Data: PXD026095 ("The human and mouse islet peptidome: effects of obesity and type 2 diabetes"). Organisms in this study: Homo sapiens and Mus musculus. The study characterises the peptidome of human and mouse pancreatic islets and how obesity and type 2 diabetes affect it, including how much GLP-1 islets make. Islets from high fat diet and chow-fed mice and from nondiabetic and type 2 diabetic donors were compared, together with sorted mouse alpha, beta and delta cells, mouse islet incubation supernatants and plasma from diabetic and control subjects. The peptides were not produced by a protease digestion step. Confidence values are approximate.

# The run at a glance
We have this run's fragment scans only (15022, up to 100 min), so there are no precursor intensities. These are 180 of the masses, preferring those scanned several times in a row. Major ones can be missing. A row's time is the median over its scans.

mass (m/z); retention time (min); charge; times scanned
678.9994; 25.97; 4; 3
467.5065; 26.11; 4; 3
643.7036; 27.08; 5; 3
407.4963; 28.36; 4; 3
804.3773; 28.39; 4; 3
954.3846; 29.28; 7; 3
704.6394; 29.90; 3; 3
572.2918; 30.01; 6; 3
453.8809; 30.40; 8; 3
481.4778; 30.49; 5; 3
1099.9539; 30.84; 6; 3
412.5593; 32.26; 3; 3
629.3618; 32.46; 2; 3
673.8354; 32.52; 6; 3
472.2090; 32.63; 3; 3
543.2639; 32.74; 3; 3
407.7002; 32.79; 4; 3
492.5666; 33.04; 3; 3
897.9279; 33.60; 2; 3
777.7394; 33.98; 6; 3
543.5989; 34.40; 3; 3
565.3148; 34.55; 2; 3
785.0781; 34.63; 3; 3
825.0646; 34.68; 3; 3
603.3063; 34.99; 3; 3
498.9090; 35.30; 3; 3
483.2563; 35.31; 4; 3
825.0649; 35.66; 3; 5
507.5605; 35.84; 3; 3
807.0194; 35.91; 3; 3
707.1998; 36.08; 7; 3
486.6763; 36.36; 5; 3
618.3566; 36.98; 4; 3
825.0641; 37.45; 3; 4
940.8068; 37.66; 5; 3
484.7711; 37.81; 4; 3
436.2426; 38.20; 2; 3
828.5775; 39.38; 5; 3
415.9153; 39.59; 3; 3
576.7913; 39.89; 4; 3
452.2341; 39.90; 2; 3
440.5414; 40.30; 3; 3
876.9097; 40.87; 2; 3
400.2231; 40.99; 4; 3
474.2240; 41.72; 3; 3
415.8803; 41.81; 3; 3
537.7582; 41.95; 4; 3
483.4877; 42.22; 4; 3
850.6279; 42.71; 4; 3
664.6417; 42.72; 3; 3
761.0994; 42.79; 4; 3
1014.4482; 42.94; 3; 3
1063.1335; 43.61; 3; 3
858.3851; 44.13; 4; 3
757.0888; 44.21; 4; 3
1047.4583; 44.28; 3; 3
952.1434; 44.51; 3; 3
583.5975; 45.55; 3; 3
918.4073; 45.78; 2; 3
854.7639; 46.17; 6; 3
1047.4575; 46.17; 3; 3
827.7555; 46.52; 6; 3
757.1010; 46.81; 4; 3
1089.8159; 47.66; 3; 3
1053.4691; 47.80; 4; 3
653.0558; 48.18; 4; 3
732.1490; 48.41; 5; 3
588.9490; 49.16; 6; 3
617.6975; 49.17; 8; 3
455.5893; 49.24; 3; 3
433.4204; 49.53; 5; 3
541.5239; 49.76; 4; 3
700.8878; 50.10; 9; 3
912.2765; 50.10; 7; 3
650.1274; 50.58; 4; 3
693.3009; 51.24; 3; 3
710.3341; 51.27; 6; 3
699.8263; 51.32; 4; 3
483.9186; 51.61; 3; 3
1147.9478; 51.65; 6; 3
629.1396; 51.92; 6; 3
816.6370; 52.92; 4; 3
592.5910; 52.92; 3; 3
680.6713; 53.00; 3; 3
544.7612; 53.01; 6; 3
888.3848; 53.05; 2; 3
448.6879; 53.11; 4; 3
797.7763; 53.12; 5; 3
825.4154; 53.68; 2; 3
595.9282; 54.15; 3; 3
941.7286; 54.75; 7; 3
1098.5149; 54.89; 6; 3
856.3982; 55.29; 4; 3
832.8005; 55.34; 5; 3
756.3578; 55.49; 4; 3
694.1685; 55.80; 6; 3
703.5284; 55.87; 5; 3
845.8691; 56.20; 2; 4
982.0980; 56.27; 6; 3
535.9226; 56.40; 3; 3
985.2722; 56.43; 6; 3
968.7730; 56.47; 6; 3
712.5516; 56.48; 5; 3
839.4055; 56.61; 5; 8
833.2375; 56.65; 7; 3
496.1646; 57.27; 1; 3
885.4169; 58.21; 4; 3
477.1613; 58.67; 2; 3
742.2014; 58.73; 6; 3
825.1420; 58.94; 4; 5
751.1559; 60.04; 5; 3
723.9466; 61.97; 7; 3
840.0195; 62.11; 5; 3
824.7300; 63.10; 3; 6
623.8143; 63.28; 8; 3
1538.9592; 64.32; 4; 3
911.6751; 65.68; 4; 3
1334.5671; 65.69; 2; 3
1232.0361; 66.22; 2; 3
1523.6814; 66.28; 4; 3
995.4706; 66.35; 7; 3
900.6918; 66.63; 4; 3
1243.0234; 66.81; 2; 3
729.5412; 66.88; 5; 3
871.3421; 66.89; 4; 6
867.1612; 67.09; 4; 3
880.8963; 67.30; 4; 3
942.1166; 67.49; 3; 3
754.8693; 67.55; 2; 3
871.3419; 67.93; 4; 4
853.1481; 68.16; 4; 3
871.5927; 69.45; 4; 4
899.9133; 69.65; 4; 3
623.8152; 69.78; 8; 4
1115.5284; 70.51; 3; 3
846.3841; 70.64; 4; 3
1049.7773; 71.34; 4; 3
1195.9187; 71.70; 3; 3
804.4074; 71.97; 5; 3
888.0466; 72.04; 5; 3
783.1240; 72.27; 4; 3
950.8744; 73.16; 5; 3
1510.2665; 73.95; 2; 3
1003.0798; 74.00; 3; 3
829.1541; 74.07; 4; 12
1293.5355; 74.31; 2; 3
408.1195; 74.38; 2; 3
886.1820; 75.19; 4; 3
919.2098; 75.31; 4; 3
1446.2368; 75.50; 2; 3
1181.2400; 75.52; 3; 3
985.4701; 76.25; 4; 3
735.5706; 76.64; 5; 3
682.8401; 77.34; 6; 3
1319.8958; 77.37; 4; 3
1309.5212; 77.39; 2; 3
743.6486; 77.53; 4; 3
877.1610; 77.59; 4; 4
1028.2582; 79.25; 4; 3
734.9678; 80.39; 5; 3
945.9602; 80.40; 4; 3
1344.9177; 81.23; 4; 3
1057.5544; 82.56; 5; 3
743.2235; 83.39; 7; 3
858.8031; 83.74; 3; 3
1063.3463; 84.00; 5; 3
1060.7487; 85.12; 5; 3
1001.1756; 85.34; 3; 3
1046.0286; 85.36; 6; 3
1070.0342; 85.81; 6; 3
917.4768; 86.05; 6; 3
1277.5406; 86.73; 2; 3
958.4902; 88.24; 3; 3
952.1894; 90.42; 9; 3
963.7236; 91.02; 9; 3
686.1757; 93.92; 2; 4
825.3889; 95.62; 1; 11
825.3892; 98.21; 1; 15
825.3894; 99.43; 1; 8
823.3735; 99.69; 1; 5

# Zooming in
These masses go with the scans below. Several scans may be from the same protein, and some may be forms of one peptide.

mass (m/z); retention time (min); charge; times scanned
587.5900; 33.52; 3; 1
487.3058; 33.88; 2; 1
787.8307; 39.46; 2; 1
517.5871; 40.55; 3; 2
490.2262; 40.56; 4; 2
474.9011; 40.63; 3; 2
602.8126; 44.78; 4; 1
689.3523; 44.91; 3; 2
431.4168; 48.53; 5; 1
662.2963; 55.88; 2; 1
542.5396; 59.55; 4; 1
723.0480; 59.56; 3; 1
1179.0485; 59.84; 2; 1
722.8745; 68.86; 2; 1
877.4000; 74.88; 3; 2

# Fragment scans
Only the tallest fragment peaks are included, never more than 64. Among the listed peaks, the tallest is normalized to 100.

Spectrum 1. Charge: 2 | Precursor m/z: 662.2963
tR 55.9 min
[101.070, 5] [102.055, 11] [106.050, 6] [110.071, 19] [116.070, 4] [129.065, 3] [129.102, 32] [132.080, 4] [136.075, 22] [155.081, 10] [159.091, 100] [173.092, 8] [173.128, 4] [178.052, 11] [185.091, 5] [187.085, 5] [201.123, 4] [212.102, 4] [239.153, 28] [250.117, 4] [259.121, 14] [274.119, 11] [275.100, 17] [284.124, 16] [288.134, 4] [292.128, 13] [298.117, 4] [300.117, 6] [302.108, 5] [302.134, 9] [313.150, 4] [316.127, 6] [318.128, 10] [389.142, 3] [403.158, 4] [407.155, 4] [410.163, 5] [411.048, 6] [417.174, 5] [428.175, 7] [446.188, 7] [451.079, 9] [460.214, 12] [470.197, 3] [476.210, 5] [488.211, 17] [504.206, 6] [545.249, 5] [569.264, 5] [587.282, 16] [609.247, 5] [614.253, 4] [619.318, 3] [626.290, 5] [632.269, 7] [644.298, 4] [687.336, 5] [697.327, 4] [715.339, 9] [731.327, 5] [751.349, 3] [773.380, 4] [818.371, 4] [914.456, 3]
First choice: ATEWVGATTDWS
Est. probability: 99%
Peak labels: 106.05 [y1], 292.13 [y2], 407.16 [y3], 609.25 [y5], 173.09 [b2], 302.13 [b3], 488.21 [b4], 587.28 [b5], 644.30 [b6], 715.34 [b7], 274.12 [y2-H2O], 389.14 [y3-H2O], 818.37 [y8-H2O], 155.08 [b2-H2O], 284.12 [b3-H2O], 470.20 [b4-H2O], 626.29 [b6-H2O], 697.33 [b7-H2O], 460.21 [a4], 101.07 [int GA-CO], 129.07 [int GA], 288.13 [int EW-CO], 298.12 [int EW-H2O], 300.12 [int TTD-H2O], 316.13 [int EW], 318.13 [int TTD], 403.16 [int TDW], 417.17 [int TEW], 504.21 [int TTDW], 102.06 [Imm-E], 159.09 [Imm-W]

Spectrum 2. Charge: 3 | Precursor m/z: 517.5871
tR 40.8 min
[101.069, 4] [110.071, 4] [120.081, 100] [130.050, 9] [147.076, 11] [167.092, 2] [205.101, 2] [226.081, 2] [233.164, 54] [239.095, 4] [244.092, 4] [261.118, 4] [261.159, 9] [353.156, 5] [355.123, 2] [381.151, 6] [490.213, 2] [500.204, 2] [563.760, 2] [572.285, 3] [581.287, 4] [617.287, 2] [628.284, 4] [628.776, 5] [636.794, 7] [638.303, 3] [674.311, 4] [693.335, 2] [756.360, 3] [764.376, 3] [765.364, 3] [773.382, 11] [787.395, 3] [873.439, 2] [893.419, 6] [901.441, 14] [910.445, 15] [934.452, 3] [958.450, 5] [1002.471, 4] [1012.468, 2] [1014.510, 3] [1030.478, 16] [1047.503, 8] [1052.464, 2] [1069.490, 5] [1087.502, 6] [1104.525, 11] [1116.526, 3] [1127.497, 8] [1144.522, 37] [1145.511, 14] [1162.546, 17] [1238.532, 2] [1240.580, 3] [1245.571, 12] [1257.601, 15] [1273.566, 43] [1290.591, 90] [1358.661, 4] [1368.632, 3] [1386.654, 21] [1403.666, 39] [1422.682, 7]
First choice: FLGEGHHRVQENQ
Est. probability: 99%
Peak labels: 147.08 [y1], 261.12 [y2], 617.29 [y5], 773.38 [y6], 910.45 [y7], 1047.50 [y8], 1104.53 [y9], 1290.59 [y11], 1403.67 [y12], 261.16 [b2], 934.45 [b8], 130.05 [y1-NH3], 244.09 [y2-NH3], 500.20 [y4-H2O], 756.36 [y6-NH3], 893.42 [y7-NH3], 1030.48 [y8-NH3], 1087.50 [y9-NH3], 1273.57 [y11-NH3], 636.79 [y11-H2O^2], 693.34 [y12-H2O^2], 1386.65 [b12-H2O], 233.16 [a2], 381.15 [int GEGH], 110.07 [Imm-H], 120.08 [Imm-F]

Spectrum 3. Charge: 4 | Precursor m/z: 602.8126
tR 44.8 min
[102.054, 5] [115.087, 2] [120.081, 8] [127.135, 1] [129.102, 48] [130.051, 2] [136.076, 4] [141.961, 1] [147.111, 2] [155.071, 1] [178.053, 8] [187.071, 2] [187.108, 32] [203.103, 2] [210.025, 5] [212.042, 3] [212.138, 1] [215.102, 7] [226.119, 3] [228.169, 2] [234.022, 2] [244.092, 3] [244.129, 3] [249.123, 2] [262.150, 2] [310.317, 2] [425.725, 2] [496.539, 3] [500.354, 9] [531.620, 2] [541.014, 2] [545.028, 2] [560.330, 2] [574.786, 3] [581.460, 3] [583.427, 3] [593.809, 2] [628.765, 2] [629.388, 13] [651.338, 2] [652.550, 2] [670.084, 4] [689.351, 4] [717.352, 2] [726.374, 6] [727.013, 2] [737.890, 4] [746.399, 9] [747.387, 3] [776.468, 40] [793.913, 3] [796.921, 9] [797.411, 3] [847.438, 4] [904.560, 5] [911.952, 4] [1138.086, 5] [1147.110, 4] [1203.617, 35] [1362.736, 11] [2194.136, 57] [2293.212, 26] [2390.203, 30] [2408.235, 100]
First choice: DVKDKETTENENTKFEVRLL
Est. probability: 99%
Peak labels: 500.35 [y4], 629.39 [y5], 776.47 [y6], 904.56 [y7], 560.33 [y9^2], 1362.74 [y11], 746.40 [y12^2], 796.92 [y13^2], 531.62 [y13^3], 847.44 [y14^2], 911.95 [y15^2], 689.35 [y17^3], 2194.14 [y18], 2293.21 [y19], 1147.11 [y19^2], 215.10 [b2], 737.89 [y12-NH3^2], 1138.09 [y19-H2O^2], 187.11 [a2], 2408.24 [precursor], 203.10 [int TT], 228.17 [int VK], 244.09 [int EN], 244.13 [int KD], 102.05 [Imm-E], 120.08 [Imm-F]

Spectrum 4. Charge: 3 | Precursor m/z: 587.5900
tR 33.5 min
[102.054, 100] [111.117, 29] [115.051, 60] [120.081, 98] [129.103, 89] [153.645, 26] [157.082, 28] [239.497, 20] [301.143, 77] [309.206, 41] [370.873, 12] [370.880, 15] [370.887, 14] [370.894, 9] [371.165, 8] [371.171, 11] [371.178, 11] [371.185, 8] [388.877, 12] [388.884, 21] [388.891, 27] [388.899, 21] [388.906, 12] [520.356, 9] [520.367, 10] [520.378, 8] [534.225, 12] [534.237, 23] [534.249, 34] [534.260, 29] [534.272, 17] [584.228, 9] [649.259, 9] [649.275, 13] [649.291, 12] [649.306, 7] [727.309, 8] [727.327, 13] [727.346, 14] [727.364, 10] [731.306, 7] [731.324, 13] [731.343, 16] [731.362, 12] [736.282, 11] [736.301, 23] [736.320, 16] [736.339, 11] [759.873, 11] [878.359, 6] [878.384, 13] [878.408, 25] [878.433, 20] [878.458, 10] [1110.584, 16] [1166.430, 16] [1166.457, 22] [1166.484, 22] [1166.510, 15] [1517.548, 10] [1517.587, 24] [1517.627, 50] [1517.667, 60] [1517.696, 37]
First choice: GGEPRAYFM[Oxidation]SDTREE
Est. probability: 99%
Peak labels: 534.25 [y4], 649.28 [y5], 736.32 [y6], 1517.67 [y12], 115.05 [b2], 731.34 [b7], 878.41 [b8], 102.05 [Imm-E], 120.08 [Imm-F]

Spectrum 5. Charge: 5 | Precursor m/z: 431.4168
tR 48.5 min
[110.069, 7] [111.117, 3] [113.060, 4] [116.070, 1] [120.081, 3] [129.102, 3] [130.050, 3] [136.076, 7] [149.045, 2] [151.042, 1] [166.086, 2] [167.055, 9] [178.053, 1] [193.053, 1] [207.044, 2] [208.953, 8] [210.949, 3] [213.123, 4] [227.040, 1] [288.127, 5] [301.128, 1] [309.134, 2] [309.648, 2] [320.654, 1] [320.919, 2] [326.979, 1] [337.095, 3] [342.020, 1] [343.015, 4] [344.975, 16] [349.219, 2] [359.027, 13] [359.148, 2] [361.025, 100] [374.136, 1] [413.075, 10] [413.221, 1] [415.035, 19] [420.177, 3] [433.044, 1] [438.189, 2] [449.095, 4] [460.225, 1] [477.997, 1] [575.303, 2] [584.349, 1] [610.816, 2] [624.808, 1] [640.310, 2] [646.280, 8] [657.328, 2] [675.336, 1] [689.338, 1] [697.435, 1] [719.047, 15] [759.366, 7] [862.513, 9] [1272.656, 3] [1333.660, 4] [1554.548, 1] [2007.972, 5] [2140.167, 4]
First choice: HYHHALPPSRHYPGREAQ
Est. probability: 90%
Peak labels: 657.33 [y6], 301.13 [b2], 438.19 [b3], 288.13 [b4^2], 646.28 [b5], 759.37 [b6], 1333.66 [b11], 130.05 [y1-NH3], 640.31 [y6-NH3], 320.65 [y6-NH3^2], 689.34 [y12-NH3^2], 420.18 [b3-H2O], 110.07 [Imm-H], 136.08 [Imm-Y]

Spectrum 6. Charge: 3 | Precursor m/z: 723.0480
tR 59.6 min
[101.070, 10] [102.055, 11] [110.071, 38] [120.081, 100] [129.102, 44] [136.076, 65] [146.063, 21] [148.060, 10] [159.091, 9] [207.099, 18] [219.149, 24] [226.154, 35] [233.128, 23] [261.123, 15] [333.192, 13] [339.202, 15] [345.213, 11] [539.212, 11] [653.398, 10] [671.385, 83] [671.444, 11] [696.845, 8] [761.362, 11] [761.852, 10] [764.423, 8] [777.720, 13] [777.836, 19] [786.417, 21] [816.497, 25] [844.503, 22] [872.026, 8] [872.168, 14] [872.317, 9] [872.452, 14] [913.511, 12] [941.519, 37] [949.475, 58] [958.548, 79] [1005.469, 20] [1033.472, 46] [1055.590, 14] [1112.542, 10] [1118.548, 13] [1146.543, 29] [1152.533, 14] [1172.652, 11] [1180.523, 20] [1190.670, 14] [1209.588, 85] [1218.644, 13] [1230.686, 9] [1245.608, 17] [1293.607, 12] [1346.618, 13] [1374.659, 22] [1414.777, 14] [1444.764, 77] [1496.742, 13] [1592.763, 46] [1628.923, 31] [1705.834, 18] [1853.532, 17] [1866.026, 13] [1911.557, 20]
First choice: KRLGELFNPYYDPLQWK
Est. probability: 90%
Peak labels: 333.19 [y2], 671.39 [y5], 786.42 [y6], 949.48 [y7], 1112.54 [y8], 1209.59 [y9], 844.50 [b7], 958.55 [b8], 1055.59 [b9], 1218.64 [b10], 1496.74 [b12], 129.10 [y1-H2O], 219.15 [b4-H2O^2], 941.52 [b8-NH3], 1190.67 [a10], 233.13 [int PY-CO], 261.12 [int PY], 339.20 [int PLQ], 539.21 [int PYYD], 101.07 [Imm-Q], 102.06 [Imm-E], 120.08 [Imm-F], 136.08 [Imm-Y], 159.09 [Imm-W]

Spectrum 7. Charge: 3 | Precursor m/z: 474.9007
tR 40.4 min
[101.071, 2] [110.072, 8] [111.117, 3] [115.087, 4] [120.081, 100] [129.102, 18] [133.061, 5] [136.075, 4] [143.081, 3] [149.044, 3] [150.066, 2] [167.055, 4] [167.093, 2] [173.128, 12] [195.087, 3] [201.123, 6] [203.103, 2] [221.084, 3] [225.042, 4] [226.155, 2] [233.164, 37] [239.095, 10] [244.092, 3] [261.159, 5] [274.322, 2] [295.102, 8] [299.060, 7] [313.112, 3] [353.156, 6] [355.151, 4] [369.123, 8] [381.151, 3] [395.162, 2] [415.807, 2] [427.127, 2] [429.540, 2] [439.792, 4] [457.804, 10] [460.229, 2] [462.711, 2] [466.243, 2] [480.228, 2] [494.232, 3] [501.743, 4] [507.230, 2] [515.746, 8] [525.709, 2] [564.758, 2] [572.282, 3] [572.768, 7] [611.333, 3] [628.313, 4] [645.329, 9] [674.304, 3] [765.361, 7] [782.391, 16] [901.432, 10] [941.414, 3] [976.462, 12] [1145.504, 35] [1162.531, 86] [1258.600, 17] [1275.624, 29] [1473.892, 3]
Compared with scan 2, this peptide measures about 128.06 Da lighter. Shared peaks include scan 2's b2. Moved by the same mass: scan 2's y2 to 133.06 (y1 here), y6 to 645.33 (y5 here), y7 to 782.39 (y6 here), y9 to 976.46 (y8 here), y11 to 1162.53 (y10 here).
First choice: FLGEGHHRVQEN
Est. probability: 99%
Peak labels: 133.06 [y1], 645.33 [y5], 782.39 [y6], 460.23 [y7^2], 976.46 [y8], 1162.53 [y10], 1275.62 [y11], 261.16 [b2], 244.09 [y2-H2O], 628.31 [y5-NH3], 765.36 [y6-NH3], 901.43 [y7-H2O], 480.23 [y8-NH3^2], 1145.50 [y10-NH3], 572.77 [y10-H2O^2], 1258.60 [y11-NH3], 233.16 [a2], 167.09 [int GH-CO], 195.09 [int GH], 381.15 [int GEGH], 101.07 [Imm-Q], 110.07 [Imm-H], 120.08 [Imm-F]

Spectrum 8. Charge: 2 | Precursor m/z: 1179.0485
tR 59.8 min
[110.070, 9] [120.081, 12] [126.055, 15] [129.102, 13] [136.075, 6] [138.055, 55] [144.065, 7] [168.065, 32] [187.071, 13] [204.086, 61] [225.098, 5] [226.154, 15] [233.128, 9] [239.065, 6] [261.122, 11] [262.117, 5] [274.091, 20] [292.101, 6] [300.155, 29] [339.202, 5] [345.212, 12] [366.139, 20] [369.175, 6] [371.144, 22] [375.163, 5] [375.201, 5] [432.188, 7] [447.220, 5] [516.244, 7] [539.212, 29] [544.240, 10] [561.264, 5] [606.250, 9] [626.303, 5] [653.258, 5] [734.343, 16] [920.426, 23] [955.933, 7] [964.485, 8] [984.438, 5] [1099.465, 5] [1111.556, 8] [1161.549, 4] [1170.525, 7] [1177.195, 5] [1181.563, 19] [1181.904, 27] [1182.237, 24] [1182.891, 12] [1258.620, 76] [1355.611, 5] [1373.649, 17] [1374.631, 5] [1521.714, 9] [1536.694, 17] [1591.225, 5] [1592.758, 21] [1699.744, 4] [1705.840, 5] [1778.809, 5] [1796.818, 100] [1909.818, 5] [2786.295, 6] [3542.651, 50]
First choice: GELFNPYYDPLQWKSSHFE
Est. probability: 99%
Peak labels: 432.19 [y3], 606.25 [y5], 734.34 [y6], 920.43 [y7], 1161.55 [y9], 1258.62 [y10], 1373.65 [y11], 1536.69 [y12], 1699.74 [y13], 1796.82 [y14], 955.93 [y15^2], 187.07 [b2], 300.16 [b3], 447.22 [b4], 561.26 [b5], 984.44 [b8], 1099.47 [b9], 1355.61 [y11-H2O], 1778.81 [y14-H2O], 544.24 [b5-NH3], 1170.53 [precursor-NH3^2], 339.20 [int PLQ], 375.16 [int NPY], 375.20 [int LFN], 539.21 [int PYYD], 110.07 [Imm-H], 120.08 [Imm-F], 136.08 [Imm-Y]

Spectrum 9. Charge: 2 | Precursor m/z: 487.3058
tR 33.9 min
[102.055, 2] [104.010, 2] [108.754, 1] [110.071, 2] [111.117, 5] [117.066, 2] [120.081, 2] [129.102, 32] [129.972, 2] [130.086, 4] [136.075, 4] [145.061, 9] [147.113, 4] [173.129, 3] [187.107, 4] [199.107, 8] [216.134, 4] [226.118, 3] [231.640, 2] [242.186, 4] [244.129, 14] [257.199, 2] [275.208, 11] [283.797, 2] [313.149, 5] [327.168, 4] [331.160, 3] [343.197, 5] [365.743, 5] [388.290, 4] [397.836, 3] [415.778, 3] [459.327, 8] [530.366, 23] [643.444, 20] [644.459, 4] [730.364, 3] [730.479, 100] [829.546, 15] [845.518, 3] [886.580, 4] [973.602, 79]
First choice: SGVSLAALKK
Est. probability: 99%
Peak labels: 147.11 [y1], 275.21 [y2], 388.29 [y3], 459.33 [y4], 530.37 [y5], 643.44 [y6], 730.48 [y7], 365.74 [y7^2], 829.55 [y8], 886.58 [y9], 145.06 [b2], 244.13 [b3], 331.16 [b4], 129.10 [y1-H2O], 130.09 [y1-NH3], 257.20 [y2-H2O], 226.12 [b3-H2O], 313.15 [b4-H2O], 117.07 [a2], 216.13 [a3], 973.60 [precursor], 187.11 [int VS], 242.19 [int LK], 343.20 [int SLAA]

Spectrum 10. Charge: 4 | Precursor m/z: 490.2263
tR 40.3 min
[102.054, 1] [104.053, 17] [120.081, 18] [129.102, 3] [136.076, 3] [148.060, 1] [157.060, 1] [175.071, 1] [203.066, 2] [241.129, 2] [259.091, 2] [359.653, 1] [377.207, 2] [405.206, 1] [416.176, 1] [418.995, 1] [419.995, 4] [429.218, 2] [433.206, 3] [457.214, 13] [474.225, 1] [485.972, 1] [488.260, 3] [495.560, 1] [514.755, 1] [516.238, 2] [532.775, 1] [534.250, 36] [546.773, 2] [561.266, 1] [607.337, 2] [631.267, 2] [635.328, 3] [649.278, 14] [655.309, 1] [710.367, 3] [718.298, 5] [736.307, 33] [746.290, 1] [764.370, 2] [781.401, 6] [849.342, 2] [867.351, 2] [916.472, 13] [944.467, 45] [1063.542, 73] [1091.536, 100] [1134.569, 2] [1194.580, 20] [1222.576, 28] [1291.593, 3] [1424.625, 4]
Relative to scan 4, this peptide measures about 197.13 Da heavier. The peaks in common include that scan's y4, y5 and y6.
First choice: GRGGEPRAYFMSDTREE
Est. probability: 99%
Peak labels: 148.06 [y1], 433.21 [y3], 534.25 [y4], 649.28 [y5], 736.31 [y6], 867.35 [y7], 457.21 [b5], 710.37 [b7], 781.40 [b8], 944.47 [b9], 1091.54 [b10], 1222.58 [b11], 655.31 [b12^2], 1424.63 [b13], 561.27 [b15^3], 259.09 [y2-H2O], 416.18 [y3-NH3], 516.24 [y4-H2O], 631.27 [y5-H2O], 718.30 [y6-H2O], 359.65 [y6-H2O^2], 849.34 [y7-H2O], 764.37 [b8-NH3], 1291.59 [b12-H2O], 429.22 [a5], 916.47 [a9], 1063.54 [a10], 1194.58 [a11], 485.97 [precursor-NH3^4], 175.07 [int SD-CO], 203.07 [int SD], 488.26 [int PRAY], 635.33 [int PRAYF], 102.05 [Imm-E], 104.05 [Imm-M], 120.08 [Imm-F], 136.08 [Imm-Y]

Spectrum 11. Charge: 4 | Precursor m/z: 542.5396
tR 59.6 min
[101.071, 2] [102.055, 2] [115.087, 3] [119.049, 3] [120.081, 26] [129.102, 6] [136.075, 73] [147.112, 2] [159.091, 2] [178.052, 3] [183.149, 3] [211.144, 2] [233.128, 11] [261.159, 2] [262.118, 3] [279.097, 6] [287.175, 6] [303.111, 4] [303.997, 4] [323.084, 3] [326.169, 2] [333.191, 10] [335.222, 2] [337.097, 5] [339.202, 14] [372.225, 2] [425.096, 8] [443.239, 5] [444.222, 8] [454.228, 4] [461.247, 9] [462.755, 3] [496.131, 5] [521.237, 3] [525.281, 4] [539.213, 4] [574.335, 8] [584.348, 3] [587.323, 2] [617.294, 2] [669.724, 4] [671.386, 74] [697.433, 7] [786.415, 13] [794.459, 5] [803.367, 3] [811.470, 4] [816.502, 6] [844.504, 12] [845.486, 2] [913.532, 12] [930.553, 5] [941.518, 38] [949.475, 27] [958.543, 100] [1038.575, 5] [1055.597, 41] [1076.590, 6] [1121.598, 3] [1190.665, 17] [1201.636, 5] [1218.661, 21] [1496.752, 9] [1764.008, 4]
The same neutral mass as scan 6, in a different charge state and at about the same time. Recurring here: that scan's b8, b9, b10, b12, y2, y5, y6 and y7.
First choice: KRLGELFNPYYDPLQWK
Est. probability: 99%
Peak labels: 147.11 [y1], 333.19 [y2], 461.25 [y3], 574.34 [y4], 671.39 [y5], 786.42 [y6], 949.48 [y7], 584.35 [b5], 697.43 [b6], 844.50 [b7], 958.54 [b8], 1055.60 [b9], 1218.66 [b10], 1496.75 [b12], 129.10 [y1-H2O], 443.24 [y3-H2O], 444.22 [y3-NH3], 941.52 [b8-NH3], 1038.58 [b9-NH3], 1201.64 [b10-NH3], 816.50 [a7], 930.55 [a8], 1190.67 [a10], 183.15 [int PL-CO], 211.14 [int PL], 261.16 [int LF], 262.12 [int FN], 279.10 [int YD], 326.17 [int DPL], 339.20 [int PLQ], 454.23 [int DPLQ], 525.28 [int PLQW], 539.21 [int PYYD], 101.07 [Imm-Q], 102.06 [Imm-E], 120.08 [Imm-F], 136.08 [Imm-Y], 159.09 [Imm-W]

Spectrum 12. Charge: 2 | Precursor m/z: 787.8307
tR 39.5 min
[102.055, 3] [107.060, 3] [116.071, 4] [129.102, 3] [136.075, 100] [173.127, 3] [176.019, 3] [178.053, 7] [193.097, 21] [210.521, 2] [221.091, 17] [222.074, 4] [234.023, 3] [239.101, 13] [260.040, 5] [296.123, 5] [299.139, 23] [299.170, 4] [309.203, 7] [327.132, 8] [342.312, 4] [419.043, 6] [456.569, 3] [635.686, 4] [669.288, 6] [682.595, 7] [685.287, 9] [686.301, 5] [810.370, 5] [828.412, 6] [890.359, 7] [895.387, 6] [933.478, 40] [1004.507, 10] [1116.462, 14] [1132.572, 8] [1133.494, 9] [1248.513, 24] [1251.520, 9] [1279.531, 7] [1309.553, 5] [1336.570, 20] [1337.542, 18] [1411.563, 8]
First choice: YYDSRPGGYGYGYG
Est. probability: 99%
Peak labels: 239.10 [y2], 296.12 [y3], 890.36 [y9], 1133.49 [y11], 1248.51 [y12], 1411.56 [y13], 327.13 [b2], 685.29 [b5], 1116.46 [b10], 1279.53 [b11], 1336.57 [b12], 221.09 [y2-H2O], 299.14 [a2], 136.08 [Imm-Y]

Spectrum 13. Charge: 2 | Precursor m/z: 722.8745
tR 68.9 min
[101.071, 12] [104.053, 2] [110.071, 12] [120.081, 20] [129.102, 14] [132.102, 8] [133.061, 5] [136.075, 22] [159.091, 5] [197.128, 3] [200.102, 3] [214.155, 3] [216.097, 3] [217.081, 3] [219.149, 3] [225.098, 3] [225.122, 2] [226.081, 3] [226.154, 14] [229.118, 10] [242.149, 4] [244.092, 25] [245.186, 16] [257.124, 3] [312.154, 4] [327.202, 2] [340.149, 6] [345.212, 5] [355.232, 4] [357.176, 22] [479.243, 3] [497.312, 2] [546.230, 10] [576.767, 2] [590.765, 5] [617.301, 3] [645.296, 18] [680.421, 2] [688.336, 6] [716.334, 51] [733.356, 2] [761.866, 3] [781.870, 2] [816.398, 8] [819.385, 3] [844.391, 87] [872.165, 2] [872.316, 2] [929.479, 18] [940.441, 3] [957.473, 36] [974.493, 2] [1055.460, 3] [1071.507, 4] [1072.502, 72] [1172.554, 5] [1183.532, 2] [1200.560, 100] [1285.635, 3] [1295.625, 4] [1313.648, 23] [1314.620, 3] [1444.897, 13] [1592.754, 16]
First choice: [Gln->pyro-Glu]-QYDRVAQLDQLL
Est. probability: 99%
Peak labels: 132.10 [y1], 245.19 [y2], 546.23 [b4], 645.30 [b5], 716.33 [b6], 844.39 [b7], 957.47 [b8], 479.24 [b8^2], 1072.50 [b9], 1200.56 [b10], 1313.65 [b11], 355.23 [y3-H2O], 940.44 [b8-NH3], 1183.53 [b10-NH3], 1295.63 [b11-H2O], 617.30 [a5], 688.34 [a6], 816.40 [a7], 929.48 [a8], 200.10 [int AQ], 214.16 [int QL-CO], 216.10 [int DQ-CO], 229.12 [int LD], 242.15 [int QL], 244.09 [int DQ], 357.18 [int QLD], 101.07 [Imm-Q], 136.08 [Imm-Y]

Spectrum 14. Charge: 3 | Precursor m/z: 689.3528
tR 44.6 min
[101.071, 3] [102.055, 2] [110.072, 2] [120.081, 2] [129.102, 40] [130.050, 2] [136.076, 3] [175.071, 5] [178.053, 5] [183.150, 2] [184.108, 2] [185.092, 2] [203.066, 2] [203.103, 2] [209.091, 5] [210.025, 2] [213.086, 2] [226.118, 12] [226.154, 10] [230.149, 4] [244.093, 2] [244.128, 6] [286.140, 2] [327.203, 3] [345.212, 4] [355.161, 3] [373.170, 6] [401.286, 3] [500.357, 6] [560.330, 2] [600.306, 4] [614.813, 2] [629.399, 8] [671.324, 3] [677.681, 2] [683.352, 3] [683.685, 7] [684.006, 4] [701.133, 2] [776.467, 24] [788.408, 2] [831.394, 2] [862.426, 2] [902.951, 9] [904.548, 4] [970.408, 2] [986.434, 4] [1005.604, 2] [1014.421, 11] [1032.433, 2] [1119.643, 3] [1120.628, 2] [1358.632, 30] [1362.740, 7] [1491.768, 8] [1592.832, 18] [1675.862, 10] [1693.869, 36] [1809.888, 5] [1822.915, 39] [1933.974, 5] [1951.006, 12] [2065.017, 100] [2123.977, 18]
Relative to scan 3, this peptide measures about 342.18 Da lighter. The peaks in common include that scan's y4, y5, y6, y7, y9^2 and y11. Moved by the same mass: scan 3's y19 to 1951.01 (y16 here).
First choice: DKETTENENTKFEVRLL
Est. probability: 99%
Peak labels: 401.29 [y3], 500.36 [y4], 629.40 [y5], 776.47 [y6], 904.55 [y7], 1005.60 [y8], 1119.64 [y9], 560.33 [y9^2], 1362.74 [y11], 1491.77 [y12], 1592.83 [y13], 1693.87 [y14], 1822.92 [y15], 1951.01 [y16], 244.13 [b2], 373.17 [b3], 788.41 [y13-NH3^2], 1675.86 [y14-H2O], 902.95 [y15-H2O^2], 1933.97 [y16-NH3], 226.12 [b2-H2O], 355.16 [b3-H2O], 683.35 [precursor-H2O^3], 683.69 [precursor-NH3^3], 185.09 [int TT-H2O], 203.10 [int TT], 230.15 [int TK], 244.09 [int EN], 102.06 [Imm-E], 120.08 [Imm-F]

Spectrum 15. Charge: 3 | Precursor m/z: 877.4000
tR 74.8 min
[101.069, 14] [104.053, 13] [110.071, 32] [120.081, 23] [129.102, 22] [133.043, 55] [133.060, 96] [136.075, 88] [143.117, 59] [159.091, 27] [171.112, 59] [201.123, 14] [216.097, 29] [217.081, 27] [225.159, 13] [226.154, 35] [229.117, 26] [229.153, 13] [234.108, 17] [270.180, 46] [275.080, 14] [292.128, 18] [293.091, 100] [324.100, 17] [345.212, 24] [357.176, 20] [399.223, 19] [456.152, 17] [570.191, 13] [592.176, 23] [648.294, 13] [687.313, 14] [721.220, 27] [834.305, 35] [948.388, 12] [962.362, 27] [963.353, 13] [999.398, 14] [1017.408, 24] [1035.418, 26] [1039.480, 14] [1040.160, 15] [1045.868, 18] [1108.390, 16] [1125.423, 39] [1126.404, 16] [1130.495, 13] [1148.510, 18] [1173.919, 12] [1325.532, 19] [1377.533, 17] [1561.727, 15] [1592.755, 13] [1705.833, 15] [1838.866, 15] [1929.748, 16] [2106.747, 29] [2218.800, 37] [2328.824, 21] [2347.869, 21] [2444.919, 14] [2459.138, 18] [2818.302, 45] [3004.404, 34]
First choice: no peptide assigned

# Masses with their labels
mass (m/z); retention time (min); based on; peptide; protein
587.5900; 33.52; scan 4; GGEPRAYFM[Oxidation]SDTREE; CHGB
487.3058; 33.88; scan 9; SGVSLAALKK; H1-4 (or a close relative)
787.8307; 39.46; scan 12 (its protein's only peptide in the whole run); YYDSRPGGYGYGYG; RBM3 (rests on one peptide)
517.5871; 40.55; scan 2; FLGEGHHRVQENQ; CHGB
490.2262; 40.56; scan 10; GRGGEPRAYFMSDTREE; CHGB
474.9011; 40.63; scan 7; FLGEGHHRVQEN; CHGB
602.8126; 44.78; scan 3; DVKDKETTENENTKFEVRLL; CHGB
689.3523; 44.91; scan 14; DKETTENENTKFEVRLL; CHGB
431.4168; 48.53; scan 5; HYHHALPPSRHYPGREAQ; VGF
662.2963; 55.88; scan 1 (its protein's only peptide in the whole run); ATEWVGATTDWS; RPSA2 (or a close relative) (rests on one peptide)
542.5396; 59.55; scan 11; KRLGELFNPYYDPLQWK; CHGB
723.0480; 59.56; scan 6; KRLGELFNPYYDPLQWK; CHGB
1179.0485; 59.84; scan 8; GELFNPYYDPLQWKSSHFE; CHGB
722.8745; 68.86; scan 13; [Gln->pyro-Glu]-QYDRVAQLDQLL; CHGB
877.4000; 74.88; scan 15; unknown; -

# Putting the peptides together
- Scans 2, 3, 4, 6, 7, 8, 10, 11, 13 and 14: 9 peptides of Secretogranin-1 (CHGB, P05060, Homo sapiens). These scans cover residues 67-86, 421-437, 440-452, 516-537 and 600-611 of its 677 residues.